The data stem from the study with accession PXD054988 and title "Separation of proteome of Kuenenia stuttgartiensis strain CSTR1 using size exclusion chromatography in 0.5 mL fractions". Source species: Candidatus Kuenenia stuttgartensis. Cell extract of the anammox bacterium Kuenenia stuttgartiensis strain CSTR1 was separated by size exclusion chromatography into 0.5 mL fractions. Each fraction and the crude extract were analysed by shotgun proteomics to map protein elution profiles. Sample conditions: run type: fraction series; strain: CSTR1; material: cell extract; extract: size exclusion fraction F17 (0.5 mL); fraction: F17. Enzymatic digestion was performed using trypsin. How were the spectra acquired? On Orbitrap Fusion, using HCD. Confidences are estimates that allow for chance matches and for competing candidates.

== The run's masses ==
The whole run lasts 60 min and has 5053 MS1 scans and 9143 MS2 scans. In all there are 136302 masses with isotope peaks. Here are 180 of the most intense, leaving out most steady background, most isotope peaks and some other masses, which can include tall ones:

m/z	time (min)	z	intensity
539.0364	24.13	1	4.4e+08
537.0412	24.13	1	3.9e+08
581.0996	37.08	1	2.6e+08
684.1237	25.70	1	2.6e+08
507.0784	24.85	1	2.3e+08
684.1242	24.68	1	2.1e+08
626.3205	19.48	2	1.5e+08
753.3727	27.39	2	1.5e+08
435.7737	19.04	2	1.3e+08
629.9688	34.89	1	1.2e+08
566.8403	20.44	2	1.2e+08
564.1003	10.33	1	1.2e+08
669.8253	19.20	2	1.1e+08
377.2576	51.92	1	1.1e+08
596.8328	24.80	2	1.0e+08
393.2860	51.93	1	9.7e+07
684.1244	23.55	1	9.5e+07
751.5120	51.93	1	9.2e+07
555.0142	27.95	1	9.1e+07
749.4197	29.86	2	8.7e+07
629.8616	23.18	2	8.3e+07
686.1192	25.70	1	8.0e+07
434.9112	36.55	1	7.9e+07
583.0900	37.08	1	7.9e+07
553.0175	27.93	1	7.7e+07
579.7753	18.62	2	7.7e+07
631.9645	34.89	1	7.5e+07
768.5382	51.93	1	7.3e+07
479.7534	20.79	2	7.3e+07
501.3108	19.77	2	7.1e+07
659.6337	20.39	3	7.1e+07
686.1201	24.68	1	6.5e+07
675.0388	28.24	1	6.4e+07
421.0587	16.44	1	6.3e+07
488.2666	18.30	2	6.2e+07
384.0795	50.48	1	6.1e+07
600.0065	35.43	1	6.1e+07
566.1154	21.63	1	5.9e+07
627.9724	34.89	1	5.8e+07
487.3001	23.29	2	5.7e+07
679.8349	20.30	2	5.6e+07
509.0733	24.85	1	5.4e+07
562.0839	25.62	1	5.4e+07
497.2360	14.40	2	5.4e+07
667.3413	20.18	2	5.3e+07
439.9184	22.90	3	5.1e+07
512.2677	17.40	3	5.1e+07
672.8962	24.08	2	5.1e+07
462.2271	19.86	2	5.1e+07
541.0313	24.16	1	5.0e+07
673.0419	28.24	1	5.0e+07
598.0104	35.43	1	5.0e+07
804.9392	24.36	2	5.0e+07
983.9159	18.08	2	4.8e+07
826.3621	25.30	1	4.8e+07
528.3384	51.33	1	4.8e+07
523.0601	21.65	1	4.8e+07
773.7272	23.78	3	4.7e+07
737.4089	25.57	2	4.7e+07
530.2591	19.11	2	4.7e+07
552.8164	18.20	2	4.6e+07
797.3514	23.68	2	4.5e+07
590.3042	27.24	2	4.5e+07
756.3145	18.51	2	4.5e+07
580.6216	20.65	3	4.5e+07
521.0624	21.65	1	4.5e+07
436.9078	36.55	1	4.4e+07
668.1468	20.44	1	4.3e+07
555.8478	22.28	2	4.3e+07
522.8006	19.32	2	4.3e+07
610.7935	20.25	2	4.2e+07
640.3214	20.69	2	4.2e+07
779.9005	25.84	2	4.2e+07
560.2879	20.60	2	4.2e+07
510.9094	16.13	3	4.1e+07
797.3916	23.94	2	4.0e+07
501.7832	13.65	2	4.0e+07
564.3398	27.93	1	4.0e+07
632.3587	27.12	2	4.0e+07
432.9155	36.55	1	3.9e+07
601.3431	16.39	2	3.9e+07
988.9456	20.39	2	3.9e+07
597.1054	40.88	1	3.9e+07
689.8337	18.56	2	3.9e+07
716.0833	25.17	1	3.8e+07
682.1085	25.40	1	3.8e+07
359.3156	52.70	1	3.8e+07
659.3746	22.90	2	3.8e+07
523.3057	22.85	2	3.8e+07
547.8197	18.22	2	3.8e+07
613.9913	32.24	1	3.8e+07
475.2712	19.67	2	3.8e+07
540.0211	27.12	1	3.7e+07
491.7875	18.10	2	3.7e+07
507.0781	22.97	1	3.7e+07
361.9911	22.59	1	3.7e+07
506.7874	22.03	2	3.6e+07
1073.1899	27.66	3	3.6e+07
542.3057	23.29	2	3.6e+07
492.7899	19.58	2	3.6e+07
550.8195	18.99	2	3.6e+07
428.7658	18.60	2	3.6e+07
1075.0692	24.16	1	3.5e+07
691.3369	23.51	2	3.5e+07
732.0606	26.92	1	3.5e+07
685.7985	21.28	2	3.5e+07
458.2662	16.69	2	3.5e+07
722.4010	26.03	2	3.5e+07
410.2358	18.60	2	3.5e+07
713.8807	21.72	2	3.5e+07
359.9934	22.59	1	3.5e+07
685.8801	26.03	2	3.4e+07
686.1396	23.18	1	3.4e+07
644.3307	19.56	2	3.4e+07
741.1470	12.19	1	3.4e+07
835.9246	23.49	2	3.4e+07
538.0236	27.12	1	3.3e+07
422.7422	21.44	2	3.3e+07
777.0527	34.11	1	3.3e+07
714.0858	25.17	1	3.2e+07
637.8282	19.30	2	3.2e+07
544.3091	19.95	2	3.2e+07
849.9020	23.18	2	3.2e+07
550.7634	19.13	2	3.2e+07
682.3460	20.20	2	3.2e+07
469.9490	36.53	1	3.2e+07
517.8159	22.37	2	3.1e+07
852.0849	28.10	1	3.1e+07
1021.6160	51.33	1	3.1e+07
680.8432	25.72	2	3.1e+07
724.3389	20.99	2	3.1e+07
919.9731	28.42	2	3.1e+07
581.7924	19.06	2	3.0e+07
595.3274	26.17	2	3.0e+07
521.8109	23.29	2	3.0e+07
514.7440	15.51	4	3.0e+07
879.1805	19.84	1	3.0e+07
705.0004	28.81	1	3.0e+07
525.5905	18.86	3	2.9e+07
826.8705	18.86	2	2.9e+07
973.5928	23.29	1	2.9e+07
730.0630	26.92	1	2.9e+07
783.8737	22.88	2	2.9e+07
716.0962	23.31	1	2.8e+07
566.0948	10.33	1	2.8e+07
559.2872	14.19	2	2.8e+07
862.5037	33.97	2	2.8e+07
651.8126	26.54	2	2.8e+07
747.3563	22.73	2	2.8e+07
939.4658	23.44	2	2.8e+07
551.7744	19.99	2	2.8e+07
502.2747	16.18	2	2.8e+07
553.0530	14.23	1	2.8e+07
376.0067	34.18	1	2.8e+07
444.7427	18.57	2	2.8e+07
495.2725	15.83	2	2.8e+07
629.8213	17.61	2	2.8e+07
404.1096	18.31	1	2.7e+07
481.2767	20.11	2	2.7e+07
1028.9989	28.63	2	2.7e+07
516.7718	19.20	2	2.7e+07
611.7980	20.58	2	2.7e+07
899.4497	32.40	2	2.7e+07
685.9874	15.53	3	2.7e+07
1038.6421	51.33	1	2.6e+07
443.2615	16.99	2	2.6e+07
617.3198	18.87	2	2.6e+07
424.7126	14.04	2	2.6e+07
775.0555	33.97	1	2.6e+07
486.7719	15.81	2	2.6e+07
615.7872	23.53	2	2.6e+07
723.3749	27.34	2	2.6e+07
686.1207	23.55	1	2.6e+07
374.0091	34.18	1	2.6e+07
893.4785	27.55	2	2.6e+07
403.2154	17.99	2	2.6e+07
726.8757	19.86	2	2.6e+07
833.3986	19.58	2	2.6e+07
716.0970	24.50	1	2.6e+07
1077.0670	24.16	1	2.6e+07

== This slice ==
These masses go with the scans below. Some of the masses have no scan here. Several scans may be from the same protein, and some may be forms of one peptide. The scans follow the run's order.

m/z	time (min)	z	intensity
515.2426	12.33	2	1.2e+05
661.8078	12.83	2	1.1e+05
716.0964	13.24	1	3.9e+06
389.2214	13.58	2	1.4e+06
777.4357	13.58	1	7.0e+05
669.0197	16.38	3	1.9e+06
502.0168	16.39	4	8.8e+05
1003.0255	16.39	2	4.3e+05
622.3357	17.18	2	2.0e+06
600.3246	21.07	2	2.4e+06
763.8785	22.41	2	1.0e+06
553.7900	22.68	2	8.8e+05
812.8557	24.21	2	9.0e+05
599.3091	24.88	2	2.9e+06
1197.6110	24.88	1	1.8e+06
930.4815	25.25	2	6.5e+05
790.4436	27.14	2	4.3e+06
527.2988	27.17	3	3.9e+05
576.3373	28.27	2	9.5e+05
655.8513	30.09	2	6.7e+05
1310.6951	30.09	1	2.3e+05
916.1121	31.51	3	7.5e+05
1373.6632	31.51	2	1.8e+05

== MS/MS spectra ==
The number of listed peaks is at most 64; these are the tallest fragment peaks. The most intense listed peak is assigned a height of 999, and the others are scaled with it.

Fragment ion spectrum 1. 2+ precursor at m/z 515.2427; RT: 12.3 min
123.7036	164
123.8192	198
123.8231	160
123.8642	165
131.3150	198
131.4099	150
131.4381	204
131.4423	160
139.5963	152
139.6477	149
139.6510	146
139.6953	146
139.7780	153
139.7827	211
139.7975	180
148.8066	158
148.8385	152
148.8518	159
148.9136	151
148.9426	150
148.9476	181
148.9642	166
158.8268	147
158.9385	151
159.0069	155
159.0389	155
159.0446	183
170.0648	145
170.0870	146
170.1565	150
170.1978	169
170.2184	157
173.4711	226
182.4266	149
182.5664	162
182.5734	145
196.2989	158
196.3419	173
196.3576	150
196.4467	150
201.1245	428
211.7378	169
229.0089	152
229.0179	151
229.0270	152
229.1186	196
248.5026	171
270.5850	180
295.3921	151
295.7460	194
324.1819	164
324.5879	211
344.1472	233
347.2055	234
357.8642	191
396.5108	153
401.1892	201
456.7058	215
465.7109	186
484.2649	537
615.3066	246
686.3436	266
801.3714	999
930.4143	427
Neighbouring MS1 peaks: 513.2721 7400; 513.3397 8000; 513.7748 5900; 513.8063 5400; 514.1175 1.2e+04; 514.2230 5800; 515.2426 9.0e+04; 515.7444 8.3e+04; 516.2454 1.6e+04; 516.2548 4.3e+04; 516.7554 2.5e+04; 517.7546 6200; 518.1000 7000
Identified fragments:
y3 +ATR	347.2055
y4 +H	484.2649
y5 +M	615.3066
y6 +A	686.3436
y7 +D	801.3714
y7^2	401.1892
y8 +E	930.4143
y8^2	465.7109
b2 +VE	229.1186
b3 +D	344.1472
y8-H2O^2	456.7058
a2	201.1245
Top candidate: VEDAMHATR
Certainty: 99%
Lower-ranked matches: nothing close
Source protein: Chaperonin GroEL (groEL, Q1PZK4, Kuenenia stuttgartiensis)

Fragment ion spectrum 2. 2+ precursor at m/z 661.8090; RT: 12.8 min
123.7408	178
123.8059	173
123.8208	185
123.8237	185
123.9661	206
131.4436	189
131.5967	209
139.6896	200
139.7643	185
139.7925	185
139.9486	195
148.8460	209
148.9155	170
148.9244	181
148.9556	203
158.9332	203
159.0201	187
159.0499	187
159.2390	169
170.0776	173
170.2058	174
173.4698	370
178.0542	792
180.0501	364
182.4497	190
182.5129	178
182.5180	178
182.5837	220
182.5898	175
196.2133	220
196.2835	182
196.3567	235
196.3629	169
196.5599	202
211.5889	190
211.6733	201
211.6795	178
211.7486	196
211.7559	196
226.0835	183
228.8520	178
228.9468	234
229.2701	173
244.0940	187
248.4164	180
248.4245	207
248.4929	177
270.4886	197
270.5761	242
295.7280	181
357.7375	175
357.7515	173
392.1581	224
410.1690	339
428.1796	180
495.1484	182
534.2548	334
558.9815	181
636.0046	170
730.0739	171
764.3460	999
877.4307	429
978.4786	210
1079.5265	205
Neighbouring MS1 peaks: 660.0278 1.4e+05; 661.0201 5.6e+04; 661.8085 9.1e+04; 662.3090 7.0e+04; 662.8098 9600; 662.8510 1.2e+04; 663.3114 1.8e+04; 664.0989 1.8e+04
Identified fragments:
y6	534.2548
y8 +TE	764.3460
y9 +I	877.4307
y10 +T	978.4786
y11 +T	1079.5265
b2 +EN	244.0940
b2-H2O	226.0835
b4-H2O	428.1796
Top candidate: ENTTITEGGGDTK
Certainty: 85%
Lower-ranked matches: nothing close
Source protein: Chaperonin GroEL (groEL, Q1PZK4, Kuenenia stuttgartiensis)

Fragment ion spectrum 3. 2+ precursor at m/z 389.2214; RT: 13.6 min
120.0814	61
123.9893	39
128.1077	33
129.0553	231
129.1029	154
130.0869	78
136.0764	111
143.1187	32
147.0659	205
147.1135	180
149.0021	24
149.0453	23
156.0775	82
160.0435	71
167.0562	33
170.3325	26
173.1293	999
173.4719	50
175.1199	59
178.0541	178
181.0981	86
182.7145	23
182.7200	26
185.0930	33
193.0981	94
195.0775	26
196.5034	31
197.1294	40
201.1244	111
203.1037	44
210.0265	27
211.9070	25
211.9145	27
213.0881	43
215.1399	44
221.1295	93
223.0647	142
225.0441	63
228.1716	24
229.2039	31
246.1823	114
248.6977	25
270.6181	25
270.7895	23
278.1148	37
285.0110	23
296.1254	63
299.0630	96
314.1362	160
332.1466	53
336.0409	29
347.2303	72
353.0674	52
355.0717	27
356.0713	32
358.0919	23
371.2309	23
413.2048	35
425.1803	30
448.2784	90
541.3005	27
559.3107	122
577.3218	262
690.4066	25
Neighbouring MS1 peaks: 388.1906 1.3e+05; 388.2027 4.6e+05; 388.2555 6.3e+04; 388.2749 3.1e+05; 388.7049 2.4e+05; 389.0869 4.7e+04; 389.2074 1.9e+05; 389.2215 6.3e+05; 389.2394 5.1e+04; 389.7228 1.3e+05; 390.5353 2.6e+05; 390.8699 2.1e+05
Identified fragments:
y1 +K	147.1135
y2 +V	246.1823
y3 +T	347.2303
y4 +T	448.2784
y5 +E	577.3218
y6 +L	690.4066
b2 +SL	201.1244
y1-H2O	129.1029
y1-NH3	130.0869
y2-H2O	228.1716
y5-H2O	559.3107
b4-H2O	413.2048
a2	173.1293
internal TT-H2O	185.0930
internal TT	203.1037
internal ETT-H2O	314.1362
internal ETT	332.1466
Top candidate: SLETTVK
Certainty: 99%
Lower-ranked matches: nothing close
Source protein: Chaperonin GroEL (groEL, Q1PZK4, Kuenenia stuttgartiensis)

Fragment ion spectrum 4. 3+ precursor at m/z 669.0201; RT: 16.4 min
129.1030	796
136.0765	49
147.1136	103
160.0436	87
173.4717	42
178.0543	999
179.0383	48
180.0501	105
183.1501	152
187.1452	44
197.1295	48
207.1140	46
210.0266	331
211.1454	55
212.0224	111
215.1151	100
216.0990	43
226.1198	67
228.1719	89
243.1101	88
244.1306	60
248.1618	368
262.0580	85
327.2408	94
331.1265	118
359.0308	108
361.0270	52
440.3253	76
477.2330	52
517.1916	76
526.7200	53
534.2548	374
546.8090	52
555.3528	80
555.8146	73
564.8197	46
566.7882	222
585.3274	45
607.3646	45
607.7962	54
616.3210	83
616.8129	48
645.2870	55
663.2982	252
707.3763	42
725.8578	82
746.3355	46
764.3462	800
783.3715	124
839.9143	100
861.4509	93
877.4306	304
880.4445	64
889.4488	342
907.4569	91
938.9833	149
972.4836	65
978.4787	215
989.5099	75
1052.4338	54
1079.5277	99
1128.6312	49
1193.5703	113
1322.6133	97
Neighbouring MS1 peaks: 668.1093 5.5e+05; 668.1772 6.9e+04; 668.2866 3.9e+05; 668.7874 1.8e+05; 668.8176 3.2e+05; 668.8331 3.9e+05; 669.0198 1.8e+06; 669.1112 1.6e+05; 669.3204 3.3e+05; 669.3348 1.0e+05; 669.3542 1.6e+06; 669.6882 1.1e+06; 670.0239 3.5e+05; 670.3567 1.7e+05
Against scan 2, the neutral mass is about 682.44 Da heavier. Recurring here: scan 2's y6, y8, y9, y10 and y11.
Identified fragments:
y1 +K	147.1136
y2 +T	248.1618
y5 +GGD	477.2330
y6 +G	534.2548
y7 +E	663.2982
y8 +T	764.3462
y9 +I	877.4306
y10 +T	978.4787
y11 +T	1079.5277
y12 +N	1193.5703
y13 +E	1322.6133
y14^2 +K	725.8578
y15^2 +D	783.3715
y16^2 +I	839.9143
y17^2 +V	889.4488
y18^2 +V	938.9833
b2 +KV	228.1719
b3 +V	327.2408
b4 +I	440.3253
b5 +D	555.3528
b10	1128.6312
b10^2	564.8197
y1-H2O	129.1030
y7-H2O	645.2870
y8-H2O	746.3355
y17-H2O^2	880.4445
b2-NH3	211.1454
b10-H2O^2	555.8146
internal NT	216.0990
internal DK	244.1306
internal GGDT	331.1265
Top candidate: KVVIDKENTTITEGGGDTK
Certainty: 99%
Lower-ranked matches: nothing close
Source protein: Chaperonin GroEL (groEL, Q1PZK4, Kuenenia stuttgartiensis)

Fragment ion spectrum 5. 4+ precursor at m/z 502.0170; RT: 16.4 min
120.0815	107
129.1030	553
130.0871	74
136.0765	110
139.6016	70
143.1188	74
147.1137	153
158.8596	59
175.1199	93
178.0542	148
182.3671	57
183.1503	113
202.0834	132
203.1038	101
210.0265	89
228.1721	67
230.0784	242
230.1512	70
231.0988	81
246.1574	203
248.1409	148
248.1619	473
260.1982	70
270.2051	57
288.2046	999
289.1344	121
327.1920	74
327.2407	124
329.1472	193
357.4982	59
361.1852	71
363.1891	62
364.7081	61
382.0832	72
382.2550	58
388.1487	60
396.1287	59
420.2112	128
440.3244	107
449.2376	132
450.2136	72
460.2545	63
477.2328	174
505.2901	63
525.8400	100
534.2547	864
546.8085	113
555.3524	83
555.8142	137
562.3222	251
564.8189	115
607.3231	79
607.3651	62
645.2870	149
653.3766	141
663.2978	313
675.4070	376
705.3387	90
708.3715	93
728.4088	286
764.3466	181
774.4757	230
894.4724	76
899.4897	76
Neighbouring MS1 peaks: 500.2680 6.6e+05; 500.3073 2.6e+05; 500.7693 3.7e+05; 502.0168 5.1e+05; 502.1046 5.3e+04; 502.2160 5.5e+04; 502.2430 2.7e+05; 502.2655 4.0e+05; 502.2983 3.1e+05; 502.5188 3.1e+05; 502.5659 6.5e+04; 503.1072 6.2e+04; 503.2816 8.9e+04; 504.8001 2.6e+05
The same neutral mass as scan 4, at another charge and at about the same time. Recurring here: that scan's b5, b10^2, y1, y2, y5, y6, y7 and y8.
Identified fragments:
y1 +K	147.1137
y2 +T	248.1619
y3 +D	363.1891
y4 +G	420.2112
y5 +G	477.2328
y6 +G	534.2547
y7 +E	663.2978
y8 +T	764.3466
b2 +KV	228.1721
b3 +V	327.2407
b4 +I	440.3244
b5 +D	555.3524
b10^2	564.8189
y1-H2O	129.1030
y1-NH3	130.0871
y2-H2O	230.1512
y7-H2O	645.2870
b9-H2O^2	505.2901
b10-H2O^2	555.8142
Top candidate: KVVIDKENTTITEGGGDTK
Certainty: 99%
Lower-ranked matches: nothing close
Source protein: Chaperonin GroEL (groEL, Q1PZK4, Kuenenia stuttgartiensis)
Probable second peptide in the scan: NDVLINSTK (2+, m/z 502.27): b2 230.0784, b3 329.1472, y4 449.2376, y5 562.3222, y6 675.4070, y7 774.4757

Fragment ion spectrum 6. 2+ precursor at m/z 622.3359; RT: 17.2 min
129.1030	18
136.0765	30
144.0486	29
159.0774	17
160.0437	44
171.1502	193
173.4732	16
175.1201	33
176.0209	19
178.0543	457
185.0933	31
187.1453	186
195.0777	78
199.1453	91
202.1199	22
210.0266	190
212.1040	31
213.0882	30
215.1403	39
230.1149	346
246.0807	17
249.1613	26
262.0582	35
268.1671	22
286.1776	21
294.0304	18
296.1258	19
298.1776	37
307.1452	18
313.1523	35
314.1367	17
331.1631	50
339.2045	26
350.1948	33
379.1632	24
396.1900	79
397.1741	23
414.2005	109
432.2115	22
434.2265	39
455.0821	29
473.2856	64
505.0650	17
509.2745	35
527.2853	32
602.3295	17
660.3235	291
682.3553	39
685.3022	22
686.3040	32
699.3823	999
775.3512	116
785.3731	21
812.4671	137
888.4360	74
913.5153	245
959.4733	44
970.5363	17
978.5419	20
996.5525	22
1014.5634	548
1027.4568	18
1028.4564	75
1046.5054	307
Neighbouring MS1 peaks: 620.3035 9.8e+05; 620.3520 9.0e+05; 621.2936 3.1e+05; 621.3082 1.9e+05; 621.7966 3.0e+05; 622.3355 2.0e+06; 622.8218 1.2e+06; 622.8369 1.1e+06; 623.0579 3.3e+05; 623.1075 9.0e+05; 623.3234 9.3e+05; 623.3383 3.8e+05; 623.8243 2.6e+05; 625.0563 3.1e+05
Identified fragments:
y1 +R	175.1201
y4 +QGI	473.2856
y5 +E	602.3295
y6 +P	699.3823
y6^2	350.1948
y7 +I	812.4671
y8 +T	913.5153
y9 +T	1014.5634
b2 +TQ	230.1149
b3 +T	331.1631
b4 +T	432.2115
y6-NH3	682.3553
y9-H2O	996.5525
b2-H2O	212.1040
b2-NH3	213.0882
b3-H2O	313.1523
b3-NH3	314.1367
b4-H2O	414.2005
b5-H2O	527.2853
a2	202.1199
internal TI-CO	187.1453
internal TI	215.1403
Top candidate: TQTTIPEQGIR
Certainty: 99%
Lower-ranked matches: nothing close
Source protein: Putative NAD(P) oxidoreductase, FAD-containing subunit (KsCSTR_29670, Q1Q5P1, Kuenenia stuttgartiensis)

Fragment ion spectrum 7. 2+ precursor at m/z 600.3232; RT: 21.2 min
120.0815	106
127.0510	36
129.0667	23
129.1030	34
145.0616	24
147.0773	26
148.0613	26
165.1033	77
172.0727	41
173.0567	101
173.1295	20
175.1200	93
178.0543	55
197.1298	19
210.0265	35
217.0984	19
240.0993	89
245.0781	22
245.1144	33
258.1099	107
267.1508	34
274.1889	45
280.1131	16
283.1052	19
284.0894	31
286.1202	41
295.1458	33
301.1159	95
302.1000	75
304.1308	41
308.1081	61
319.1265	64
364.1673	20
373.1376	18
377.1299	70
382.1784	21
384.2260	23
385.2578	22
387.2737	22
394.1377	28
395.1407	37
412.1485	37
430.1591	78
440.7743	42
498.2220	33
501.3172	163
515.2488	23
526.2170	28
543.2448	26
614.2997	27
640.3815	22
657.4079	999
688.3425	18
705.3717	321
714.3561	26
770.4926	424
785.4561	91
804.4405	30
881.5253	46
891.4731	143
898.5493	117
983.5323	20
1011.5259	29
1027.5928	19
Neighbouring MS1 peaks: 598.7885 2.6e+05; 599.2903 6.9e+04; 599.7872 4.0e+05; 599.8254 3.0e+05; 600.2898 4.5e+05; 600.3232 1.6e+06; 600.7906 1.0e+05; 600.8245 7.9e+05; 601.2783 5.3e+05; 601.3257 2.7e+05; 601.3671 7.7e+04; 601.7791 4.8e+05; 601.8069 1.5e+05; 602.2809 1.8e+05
Identified fragments:
y1 +R	175.1200
y2 +V	274.1889
y3 +I	387.2737
y4 +N	501.3172
y6 +GV	657.4079
y7 +I	770.4926
y8 +Q	898.5493
y9 +E	1027.5928
b2 +GD	173.0567
b3 +E	302.1000
b4 +Q	430.1591
b5 +I	543.2448
y6-NH3	640.3815
y8-NH3	881.5253
b3-H2O	284.0894
b4-H2O	412.1485
b5-NH3	526.2170
a2	145.0616
a5	515.2488
internal EQ-H2O	240.0993
internal DE	245.0781
internal EQ	258.1099
internal DEQ	373.1376
internal IGVN	384.2260
Top candidate: GDEQIGVNIVR
Certainty: 99%
Lower-ranked matches: nothing close
Source protein: Chaperonin GroEL (groEL, Q1PZK4, Kuenenia stuttgartiensis)

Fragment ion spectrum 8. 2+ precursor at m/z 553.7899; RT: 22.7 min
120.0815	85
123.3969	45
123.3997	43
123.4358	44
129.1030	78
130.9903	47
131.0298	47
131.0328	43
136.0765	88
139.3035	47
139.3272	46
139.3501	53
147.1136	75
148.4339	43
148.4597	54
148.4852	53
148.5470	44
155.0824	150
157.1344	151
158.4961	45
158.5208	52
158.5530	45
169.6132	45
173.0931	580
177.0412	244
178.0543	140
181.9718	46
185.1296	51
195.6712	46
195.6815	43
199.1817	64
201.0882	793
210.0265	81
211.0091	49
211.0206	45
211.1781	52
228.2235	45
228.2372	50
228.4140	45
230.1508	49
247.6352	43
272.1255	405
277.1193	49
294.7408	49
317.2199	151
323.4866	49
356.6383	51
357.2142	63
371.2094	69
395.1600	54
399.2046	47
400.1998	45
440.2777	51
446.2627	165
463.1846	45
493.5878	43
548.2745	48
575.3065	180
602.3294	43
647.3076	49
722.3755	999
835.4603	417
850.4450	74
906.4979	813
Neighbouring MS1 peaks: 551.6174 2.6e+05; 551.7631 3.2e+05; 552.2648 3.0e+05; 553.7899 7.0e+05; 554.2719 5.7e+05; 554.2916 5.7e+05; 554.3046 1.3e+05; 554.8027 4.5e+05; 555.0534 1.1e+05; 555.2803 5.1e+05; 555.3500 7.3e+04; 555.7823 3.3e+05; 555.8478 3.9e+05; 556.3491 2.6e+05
Identified fragments:
y1 +K	147.1136
y3 +GL	317.2199
y4 +E	446.2627
y5 +E	575.3065
y6 +F	722.3755
y7 +I	835.4603
y8 +A	906.4979
b2 +AE	201.0882
b3 +A	272.1255
y1-H2O	129.1030
a2	173.0931
internal AI-CO	157.1344
internal AI	185.1296
internal FE	277.1193
internal FEEG	463.1846
imm F	120.0815
Top candidate: AEAIFEEGLK
Certainty: 99%
Lower-ranked matches: nothing close
Source protein: Chaperonin GroEL (groEL, Q1PZK4, Kuenenia stuttgartiensis)

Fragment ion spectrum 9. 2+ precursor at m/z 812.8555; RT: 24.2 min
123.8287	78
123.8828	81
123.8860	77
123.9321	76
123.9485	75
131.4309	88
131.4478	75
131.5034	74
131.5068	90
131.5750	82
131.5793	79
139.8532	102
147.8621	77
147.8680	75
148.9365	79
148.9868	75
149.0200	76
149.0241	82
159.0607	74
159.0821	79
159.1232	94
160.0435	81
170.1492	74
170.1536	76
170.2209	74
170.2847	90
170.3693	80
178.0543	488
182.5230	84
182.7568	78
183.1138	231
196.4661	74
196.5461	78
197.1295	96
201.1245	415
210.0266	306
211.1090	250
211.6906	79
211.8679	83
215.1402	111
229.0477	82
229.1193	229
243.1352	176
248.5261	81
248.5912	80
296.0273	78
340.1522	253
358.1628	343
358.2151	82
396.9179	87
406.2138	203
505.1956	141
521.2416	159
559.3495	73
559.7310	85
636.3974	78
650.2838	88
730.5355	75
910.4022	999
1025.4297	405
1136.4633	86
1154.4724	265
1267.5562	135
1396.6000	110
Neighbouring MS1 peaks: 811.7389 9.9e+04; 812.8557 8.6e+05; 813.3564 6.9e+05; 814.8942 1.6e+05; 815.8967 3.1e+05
Identified fragments:
y4	406.2138
y5 +D	521.2416
y6 +E	650.2838
y8 +PY	910.4022
y9 +D	1025.4297
y10 +E	1154.4724
y11 +L	1267.5562
y12 +E	1396.6000
b2 +EV	229.1193
b3 +E	358.1628
y10-H2O	1136.4633
b2-H2O	211.1090
b3-H2O	340.1522
a2	201.1245
internal EL-CO	215.1402
internal EL	243.1352
internal EDPY	505.1956
Top candidate: EVELEDPYEDMGAK
Certainty: 99%
Lower-ranked matches: nothing close
Source protein: Chaperonin GroEL (groEL, Q1PZK4, Kuenenia stuttgartiensis)

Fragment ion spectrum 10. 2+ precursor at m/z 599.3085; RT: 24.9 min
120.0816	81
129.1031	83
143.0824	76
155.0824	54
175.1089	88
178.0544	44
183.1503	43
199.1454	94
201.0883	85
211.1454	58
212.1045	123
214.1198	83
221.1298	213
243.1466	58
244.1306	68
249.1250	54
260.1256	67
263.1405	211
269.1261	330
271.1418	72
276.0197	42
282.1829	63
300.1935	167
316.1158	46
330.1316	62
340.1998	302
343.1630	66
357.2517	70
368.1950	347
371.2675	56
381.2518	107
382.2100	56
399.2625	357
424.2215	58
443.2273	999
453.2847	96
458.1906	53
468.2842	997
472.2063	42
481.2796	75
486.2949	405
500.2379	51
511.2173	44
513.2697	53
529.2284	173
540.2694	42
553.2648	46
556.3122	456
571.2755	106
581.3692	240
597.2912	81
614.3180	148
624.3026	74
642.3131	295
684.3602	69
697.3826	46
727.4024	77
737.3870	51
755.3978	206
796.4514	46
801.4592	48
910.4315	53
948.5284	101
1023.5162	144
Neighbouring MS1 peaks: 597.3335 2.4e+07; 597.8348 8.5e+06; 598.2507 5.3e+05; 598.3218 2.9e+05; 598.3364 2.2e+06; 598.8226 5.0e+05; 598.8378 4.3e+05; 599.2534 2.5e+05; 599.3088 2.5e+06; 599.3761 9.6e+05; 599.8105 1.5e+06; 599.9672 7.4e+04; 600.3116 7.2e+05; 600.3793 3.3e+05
Identified fragments:
y2 +VG	175.1089
y6	443.2273
y7 +L	556.3122
b2 +AA	143.0824
b3 +A	214.1198
b4 +E	343.1630
b5 +E	472.2063
b6 +G	529.2284
b7 +I	642.3131
b8 +L	755.3978
b12	1023.5162
y4-H2O	271.1418
b6-H2O	511.2173
b7-H2O	624.3026
b8-H2O	737.3870
a7	614.3180
a8	727.4024
internal PGG	212.1045
internal PGGG	269.1261
internal EEG	316.1158
internal AEE	330.1316
internal PGGGV	368.1950
internal GILP	381.2518
Top candidate: AAAEEGILPGGGVG
Certainty: 99%
Lower-ranked matches: nothing close
Source protein: Chaperonin GroEL (groEL, Q1PZK4, Kuenenia stuttgartiensis)

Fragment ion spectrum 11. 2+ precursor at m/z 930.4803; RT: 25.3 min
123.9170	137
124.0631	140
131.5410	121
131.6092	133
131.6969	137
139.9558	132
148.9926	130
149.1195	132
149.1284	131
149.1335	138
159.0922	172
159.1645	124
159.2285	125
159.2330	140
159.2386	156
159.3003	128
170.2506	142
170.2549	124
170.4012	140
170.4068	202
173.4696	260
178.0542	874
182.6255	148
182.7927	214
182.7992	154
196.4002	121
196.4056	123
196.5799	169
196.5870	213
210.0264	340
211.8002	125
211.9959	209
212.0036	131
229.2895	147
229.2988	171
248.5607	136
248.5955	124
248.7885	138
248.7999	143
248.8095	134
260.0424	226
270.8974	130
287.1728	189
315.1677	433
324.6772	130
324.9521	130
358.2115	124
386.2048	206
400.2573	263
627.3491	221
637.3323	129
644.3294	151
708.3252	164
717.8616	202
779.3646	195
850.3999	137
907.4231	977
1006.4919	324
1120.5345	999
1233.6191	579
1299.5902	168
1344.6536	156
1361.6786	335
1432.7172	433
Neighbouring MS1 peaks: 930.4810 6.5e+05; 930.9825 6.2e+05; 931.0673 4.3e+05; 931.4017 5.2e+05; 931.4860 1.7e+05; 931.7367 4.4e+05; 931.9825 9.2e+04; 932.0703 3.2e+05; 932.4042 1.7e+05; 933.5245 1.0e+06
Identified fragments:
y6	708.3252
y7 +A	779.3646
y8 +A	850.3999
y9 +G	907.4231
y10 +V	1006.4919
y11 +N	1120.5345
y12 +I	1233.6191
y13 +Q	1361.6786
y14 +A	1432.7172
b4	315.1677
b7 +IAQ	627.3491
y13-NH3	1344.6536
a4	287.1728
Top candidate: LSGGIAQINVGAATEAEMK
Certainty: 99%
Lower-ranked matches: nothing close
Source protein: Chaperonin GroEL (groEL, Q1PZK4, Kuenenia stuttgartiensis)

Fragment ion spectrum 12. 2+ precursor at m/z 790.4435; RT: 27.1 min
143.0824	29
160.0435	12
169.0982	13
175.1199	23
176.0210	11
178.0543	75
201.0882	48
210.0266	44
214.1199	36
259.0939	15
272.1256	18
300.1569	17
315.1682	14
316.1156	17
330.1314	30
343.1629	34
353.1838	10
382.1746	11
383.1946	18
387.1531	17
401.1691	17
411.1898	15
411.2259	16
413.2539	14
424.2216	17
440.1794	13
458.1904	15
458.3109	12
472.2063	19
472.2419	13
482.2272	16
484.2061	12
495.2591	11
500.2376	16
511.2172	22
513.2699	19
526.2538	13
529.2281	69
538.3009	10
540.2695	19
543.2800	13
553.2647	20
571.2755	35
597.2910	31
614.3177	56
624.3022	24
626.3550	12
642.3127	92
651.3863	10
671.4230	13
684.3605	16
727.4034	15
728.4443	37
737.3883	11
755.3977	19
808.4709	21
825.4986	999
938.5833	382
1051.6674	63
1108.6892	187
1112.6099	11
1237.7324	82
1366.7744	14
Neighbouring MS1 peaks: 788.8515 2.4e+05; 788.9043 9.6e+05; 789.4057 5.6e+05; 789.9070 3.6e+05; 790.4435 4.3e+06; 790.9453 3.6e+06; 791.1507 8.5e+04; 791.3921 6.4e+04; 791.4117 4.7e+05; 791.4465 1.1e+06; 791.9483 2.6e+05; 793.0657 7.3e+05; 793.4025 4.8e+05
Against scan 10, this peptide measures about 382.27 Da heavier. Recurring here: that scan's b2, b3, b4, b5, b6, b7 and b8. Shifted by that mass: scan 10's y6 to 825.4986 (y9 here), y7 to 938.5833 (y10 here).
Identified fragments:
y1 +R	175.1199
y4 +GLI	458.3109
y7 +GGV	671.4230
y8 +G	728.4443
y9 +P	825.4986
y9^2	413.2539
y10 +L	938.5833
y11 +I	1051.6674
y12 +G	1108.6892
y13 +E	1237.7324
y14 +E	1366.7744
b2 +AA	143.0824
b3 +A	214.1199
b4 +E	343.1629
b5 +E	472.2063
b6 +G	529.2281
b7 +I	642.3127
b8 +L	755.3977
y9-NH3	808.4709
b6-H2O	511.2172
b7-H2O	624.3022
b8-H2O	737.3883
a4	315.1682
a7	614.3177
a8	727.4034
internal AE	201.0882
internal EE	259.0939
internal AAE	272.1256
internal EGI	300.1569
internal EEG	316.1156
internal AEE	330.1314
internal AEEG	387.1531
internal AAEE	401.1691
Top candidate: AAAEEGILPGGGVGLIR
Certainty: 99%
Lower-ranked matches: nothing close
Source protein: Chaperonin GroEL (groEL, Q1PZK4, Kuenenia stuttgartiensis)

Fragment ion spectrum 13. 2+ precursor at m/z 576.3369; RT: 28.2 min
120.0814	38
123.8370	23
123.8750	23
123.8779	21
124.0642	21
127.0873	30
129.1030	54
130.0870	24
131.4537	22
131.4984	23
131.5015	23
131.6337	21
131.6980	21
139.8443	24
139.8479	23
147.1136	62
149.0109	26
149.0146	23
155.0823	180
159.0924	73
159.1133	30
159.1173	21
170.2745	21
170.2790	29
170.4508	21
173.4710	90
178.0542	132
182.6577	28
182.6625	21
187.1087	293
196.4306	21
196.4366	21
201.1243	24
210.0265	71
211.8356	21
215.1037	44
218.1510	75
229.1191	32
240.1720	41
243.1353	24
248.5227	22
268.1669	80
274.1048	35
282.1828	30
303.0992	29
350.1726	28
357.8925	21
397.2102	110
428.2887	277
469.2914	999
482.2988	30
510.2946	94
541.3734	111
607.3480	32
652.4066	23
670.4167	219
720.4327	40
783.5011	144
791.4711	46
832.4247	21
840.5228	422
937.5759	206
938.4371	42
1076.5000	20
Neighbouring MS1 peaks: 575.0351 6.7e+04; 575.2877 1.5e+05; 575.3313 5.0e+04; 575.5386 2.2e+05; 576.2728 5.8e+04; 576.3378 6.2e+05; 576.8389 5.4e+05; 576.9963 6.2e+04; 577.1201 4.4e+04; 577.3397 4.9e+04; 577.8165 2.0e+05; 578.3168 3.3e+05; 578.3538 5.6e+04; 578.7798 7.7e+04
Identified fragments:
y1 +K	147.1136
y2 +A	218.1510
y4 +PL	428.2887
y5 +L	541.3734
y6 +E	670.4167
y7 +I	783.5011
y8 +G	840.5228
y9 +P	937.5759
y9^2	469.2914
b2 +DV	215.1037
y1-H2O	129.1030
y1-NH3	130.0870
y2-NH3	201.1243
y6-H2O	652.4066
a2	187.1087
internal PG-CO	127.0873
internal PG	155.0823
internal IE	243.1353
internal PGI	268.1669
internal PLA	282.1828
internal PGIE	397.2102
internal PGIEL	510.2946
internal PGIELP	607.3480
Top candidate: DVPGIELPLAK
Certainty: 99%
Lower-ranked matches: nothing close
Source protein: Putative perosamine synthetase (rfbE, Q1Q1V3, Kuenenia stuttgartiensis)

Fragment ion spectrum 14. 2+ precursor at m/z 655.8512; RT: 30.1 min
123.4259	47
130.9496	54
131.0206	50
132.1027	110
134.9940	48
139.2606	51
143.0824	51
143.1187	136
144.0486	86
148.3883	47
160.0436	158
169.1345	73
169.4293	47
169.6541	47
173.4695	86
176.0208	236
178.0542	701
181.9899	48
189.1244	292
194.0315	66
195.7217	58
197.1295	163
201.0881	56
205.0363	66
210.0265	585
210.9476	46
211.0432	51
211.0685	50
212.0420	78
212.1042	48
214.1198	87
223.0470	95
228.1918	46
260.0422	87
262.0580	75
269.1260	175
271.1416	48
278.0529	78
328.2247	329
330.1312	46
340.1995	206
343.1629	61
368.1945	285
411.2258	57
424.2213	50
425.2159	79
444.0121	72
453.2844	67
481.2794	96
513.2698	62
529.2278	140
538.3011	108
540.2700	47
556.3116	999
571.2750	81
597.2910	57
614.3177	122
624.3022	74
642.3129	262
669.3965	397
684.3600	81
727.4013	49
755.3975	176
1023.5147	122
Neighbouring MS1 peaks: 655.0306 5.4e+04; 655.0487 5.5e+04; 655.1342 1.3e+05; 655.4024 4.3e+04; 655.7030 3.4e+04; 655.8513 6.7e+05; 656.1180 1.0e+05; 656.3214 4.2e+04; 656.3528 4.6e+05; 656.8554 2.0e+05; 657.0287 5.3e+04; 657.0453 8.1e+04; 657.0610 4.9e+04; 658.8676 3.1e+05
Relative to scan 10, the neutral mass is about 113.09 Da heavier. Recurring here: scan 10's b2, b3, b4, b6, b7, b8 and b12. Shifted by that mass: that scan's y6 to 556.3116 (y7 here), y7 to 669.3965 (y8 here).
Identified fragments:
y1 +L	132.1027
y2 +G	189.1244
y7	556.3116
y8 +L	669.3965
b2 +AA	143.0824
b3 +A	214.1198
b4 +E	343.1629
b6 +EG	529.2278
b7 +I	642.3129
b8 +L	755.3975
b12	1023.5147
b7-H2O	624.3022
a7	614.3177
a8	727.4013
internal PGG	212.1042
internal PGGG	269.1260
internal GGGV	271.1416
internal AEE	330.1312
internal PGGGV	368.1945
internal PGGGVG	425.2159
Top candidate: AAAEEGILPGGGVGL
Certainty: 99%
Lower-ranked matches: nothing close
Source protein: Chaperonin GroEL (groEL, Q1PZK4, Kuenenia stuttgartiensis)

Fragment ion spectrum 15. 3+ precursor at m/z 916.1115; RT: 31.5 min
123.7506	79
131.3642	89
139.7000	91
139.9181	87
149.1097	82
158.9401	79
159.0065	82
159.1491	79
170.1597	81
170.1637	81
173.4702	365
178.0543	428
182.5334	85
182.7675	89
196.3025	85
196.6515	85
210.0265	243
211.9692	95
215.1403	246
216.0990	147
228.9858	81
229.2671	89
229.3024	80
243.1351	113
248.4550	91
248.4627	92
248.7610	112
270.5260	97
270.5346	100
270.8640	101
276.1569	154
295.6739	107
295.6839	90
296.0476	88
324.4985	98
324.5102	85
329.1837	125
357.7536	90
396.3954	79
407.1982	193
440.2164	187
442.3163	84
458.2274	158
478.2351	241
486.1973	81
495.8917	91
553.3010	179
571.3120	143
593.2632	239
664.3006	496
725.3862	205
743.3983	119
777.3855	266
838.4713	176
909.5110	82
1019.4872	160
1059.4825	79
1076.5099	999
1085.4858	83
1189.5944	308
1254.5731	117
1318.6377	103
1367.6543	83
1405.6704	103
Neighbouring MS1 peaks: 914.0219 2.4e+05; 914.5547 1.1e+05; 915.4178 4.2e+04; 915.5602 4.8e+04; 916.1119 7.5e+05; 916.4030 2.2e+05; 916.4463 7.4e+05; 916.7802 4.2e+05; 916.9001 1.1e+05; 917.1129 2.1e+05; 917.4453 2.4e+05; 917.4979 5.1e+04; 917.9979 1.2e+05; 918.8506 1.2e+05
Identified fragments:
y2 +EK	276.1569
y3 +M	407.1982
y4 +A	478.2351
y5 +D	593.2632
y6 +A	664.3006
y7 +I	777.3855
y9 +NQ	1019.4872
y10 +G	1076.5099
y11 +I	1189.5944
y12 +E	1318.6377
y13 +S	1405.6704
b2 +EI	243.1351
b4 +SQ	458.2274
b5 +I	571.3120
b7 +AT	743.3983
y10-NH3	1059.4825
b4-H2O	440.2164
b5-H2O	553.3010
b7-H2O	725.3862
b8-H2O	838.4713
b9-H2O	909.5110
a2	215.1403
internal SQ	216.0990
internal ISQ	329.1837
Top candidate: EISQIATIAANNDSEIGNQIADAMEK
Certainty: 99%
Lower-ranked matches: nothing close
Source protein: Chaperonin GroEL (groEL, Q1PZK4, Kuenenia stuttgartiensis)

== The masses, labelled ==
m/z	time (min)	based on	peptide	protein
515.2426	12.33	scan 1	VEDAMHATR	groEL
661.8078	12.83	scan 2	ENTTITEGGGDTK	groEL
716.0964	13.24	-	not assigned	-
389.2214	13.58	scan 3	SLETTVK	groEL
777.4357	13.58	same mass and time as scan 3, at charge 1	SLETTVK	groEL
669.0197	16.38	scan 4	KVVIDKENTTITEGGGDTK	groEL
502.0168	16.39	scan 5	KVVIDKENTTITEGGGDTK	groEL
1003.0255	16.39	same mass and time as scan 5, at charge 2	KVVIDKENTTITEGGGDTK	groEL
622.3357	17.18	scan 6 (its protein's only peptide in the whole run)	TQTTIPEQGIR	Putative NAD(P) oxidoreductase, FAD-containing subunit (Q1Q5P1) (rests on one peptide)
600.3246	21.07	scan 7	GDEQIGVNIVR	groEL
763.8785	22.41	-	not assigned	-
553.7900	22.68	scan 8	AEAIFEEGLK	groEL
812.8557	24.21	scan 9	EVELEDPYEDMGAK	groEL
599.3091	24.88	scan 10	AAAEEGILPGGGVG	groEL
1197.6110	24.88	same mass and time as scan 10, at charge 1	AAAEEGILPGGGVG	groEL
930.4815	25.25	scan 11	LSGGIAQINVGAATEAEMK	groEL
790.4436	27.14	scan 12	AAAEEGILPGGGVGLIR	groEL
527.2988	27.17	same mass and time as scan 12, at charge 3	AAAEEGILPGGGVGLIR	groEL
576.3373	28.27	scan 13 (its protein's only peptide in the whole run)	DVPGIELPLAK	rfbE (rests on one peptide)
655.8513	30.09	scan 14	AAAEEGILPGGGVGL	groEL
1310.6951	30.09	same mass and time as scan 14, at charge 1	AAAEEGILPGGGVGL	groEL
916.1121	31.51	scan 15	EISQIATIAANNDSEIGNQIADAMEK	groEL
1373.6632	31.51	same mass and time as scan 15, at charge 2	EISQIATIAANNDSEIGNQIADAMEK	groEL

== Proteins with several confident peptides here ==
- Scans 1, 2, 3, 4, 5, 7, 8, 9, 10, 11, 12, 14 and 15: 12 peptides of Chaperonin GroEL (groEL, Q1PZK4, Kuenenia stuttgartiensis). These scans cover residues 59-72, 96-105, 143-168, 182-188, 322-340, 372-390, 396-421 and 433-443 of its 537 residues.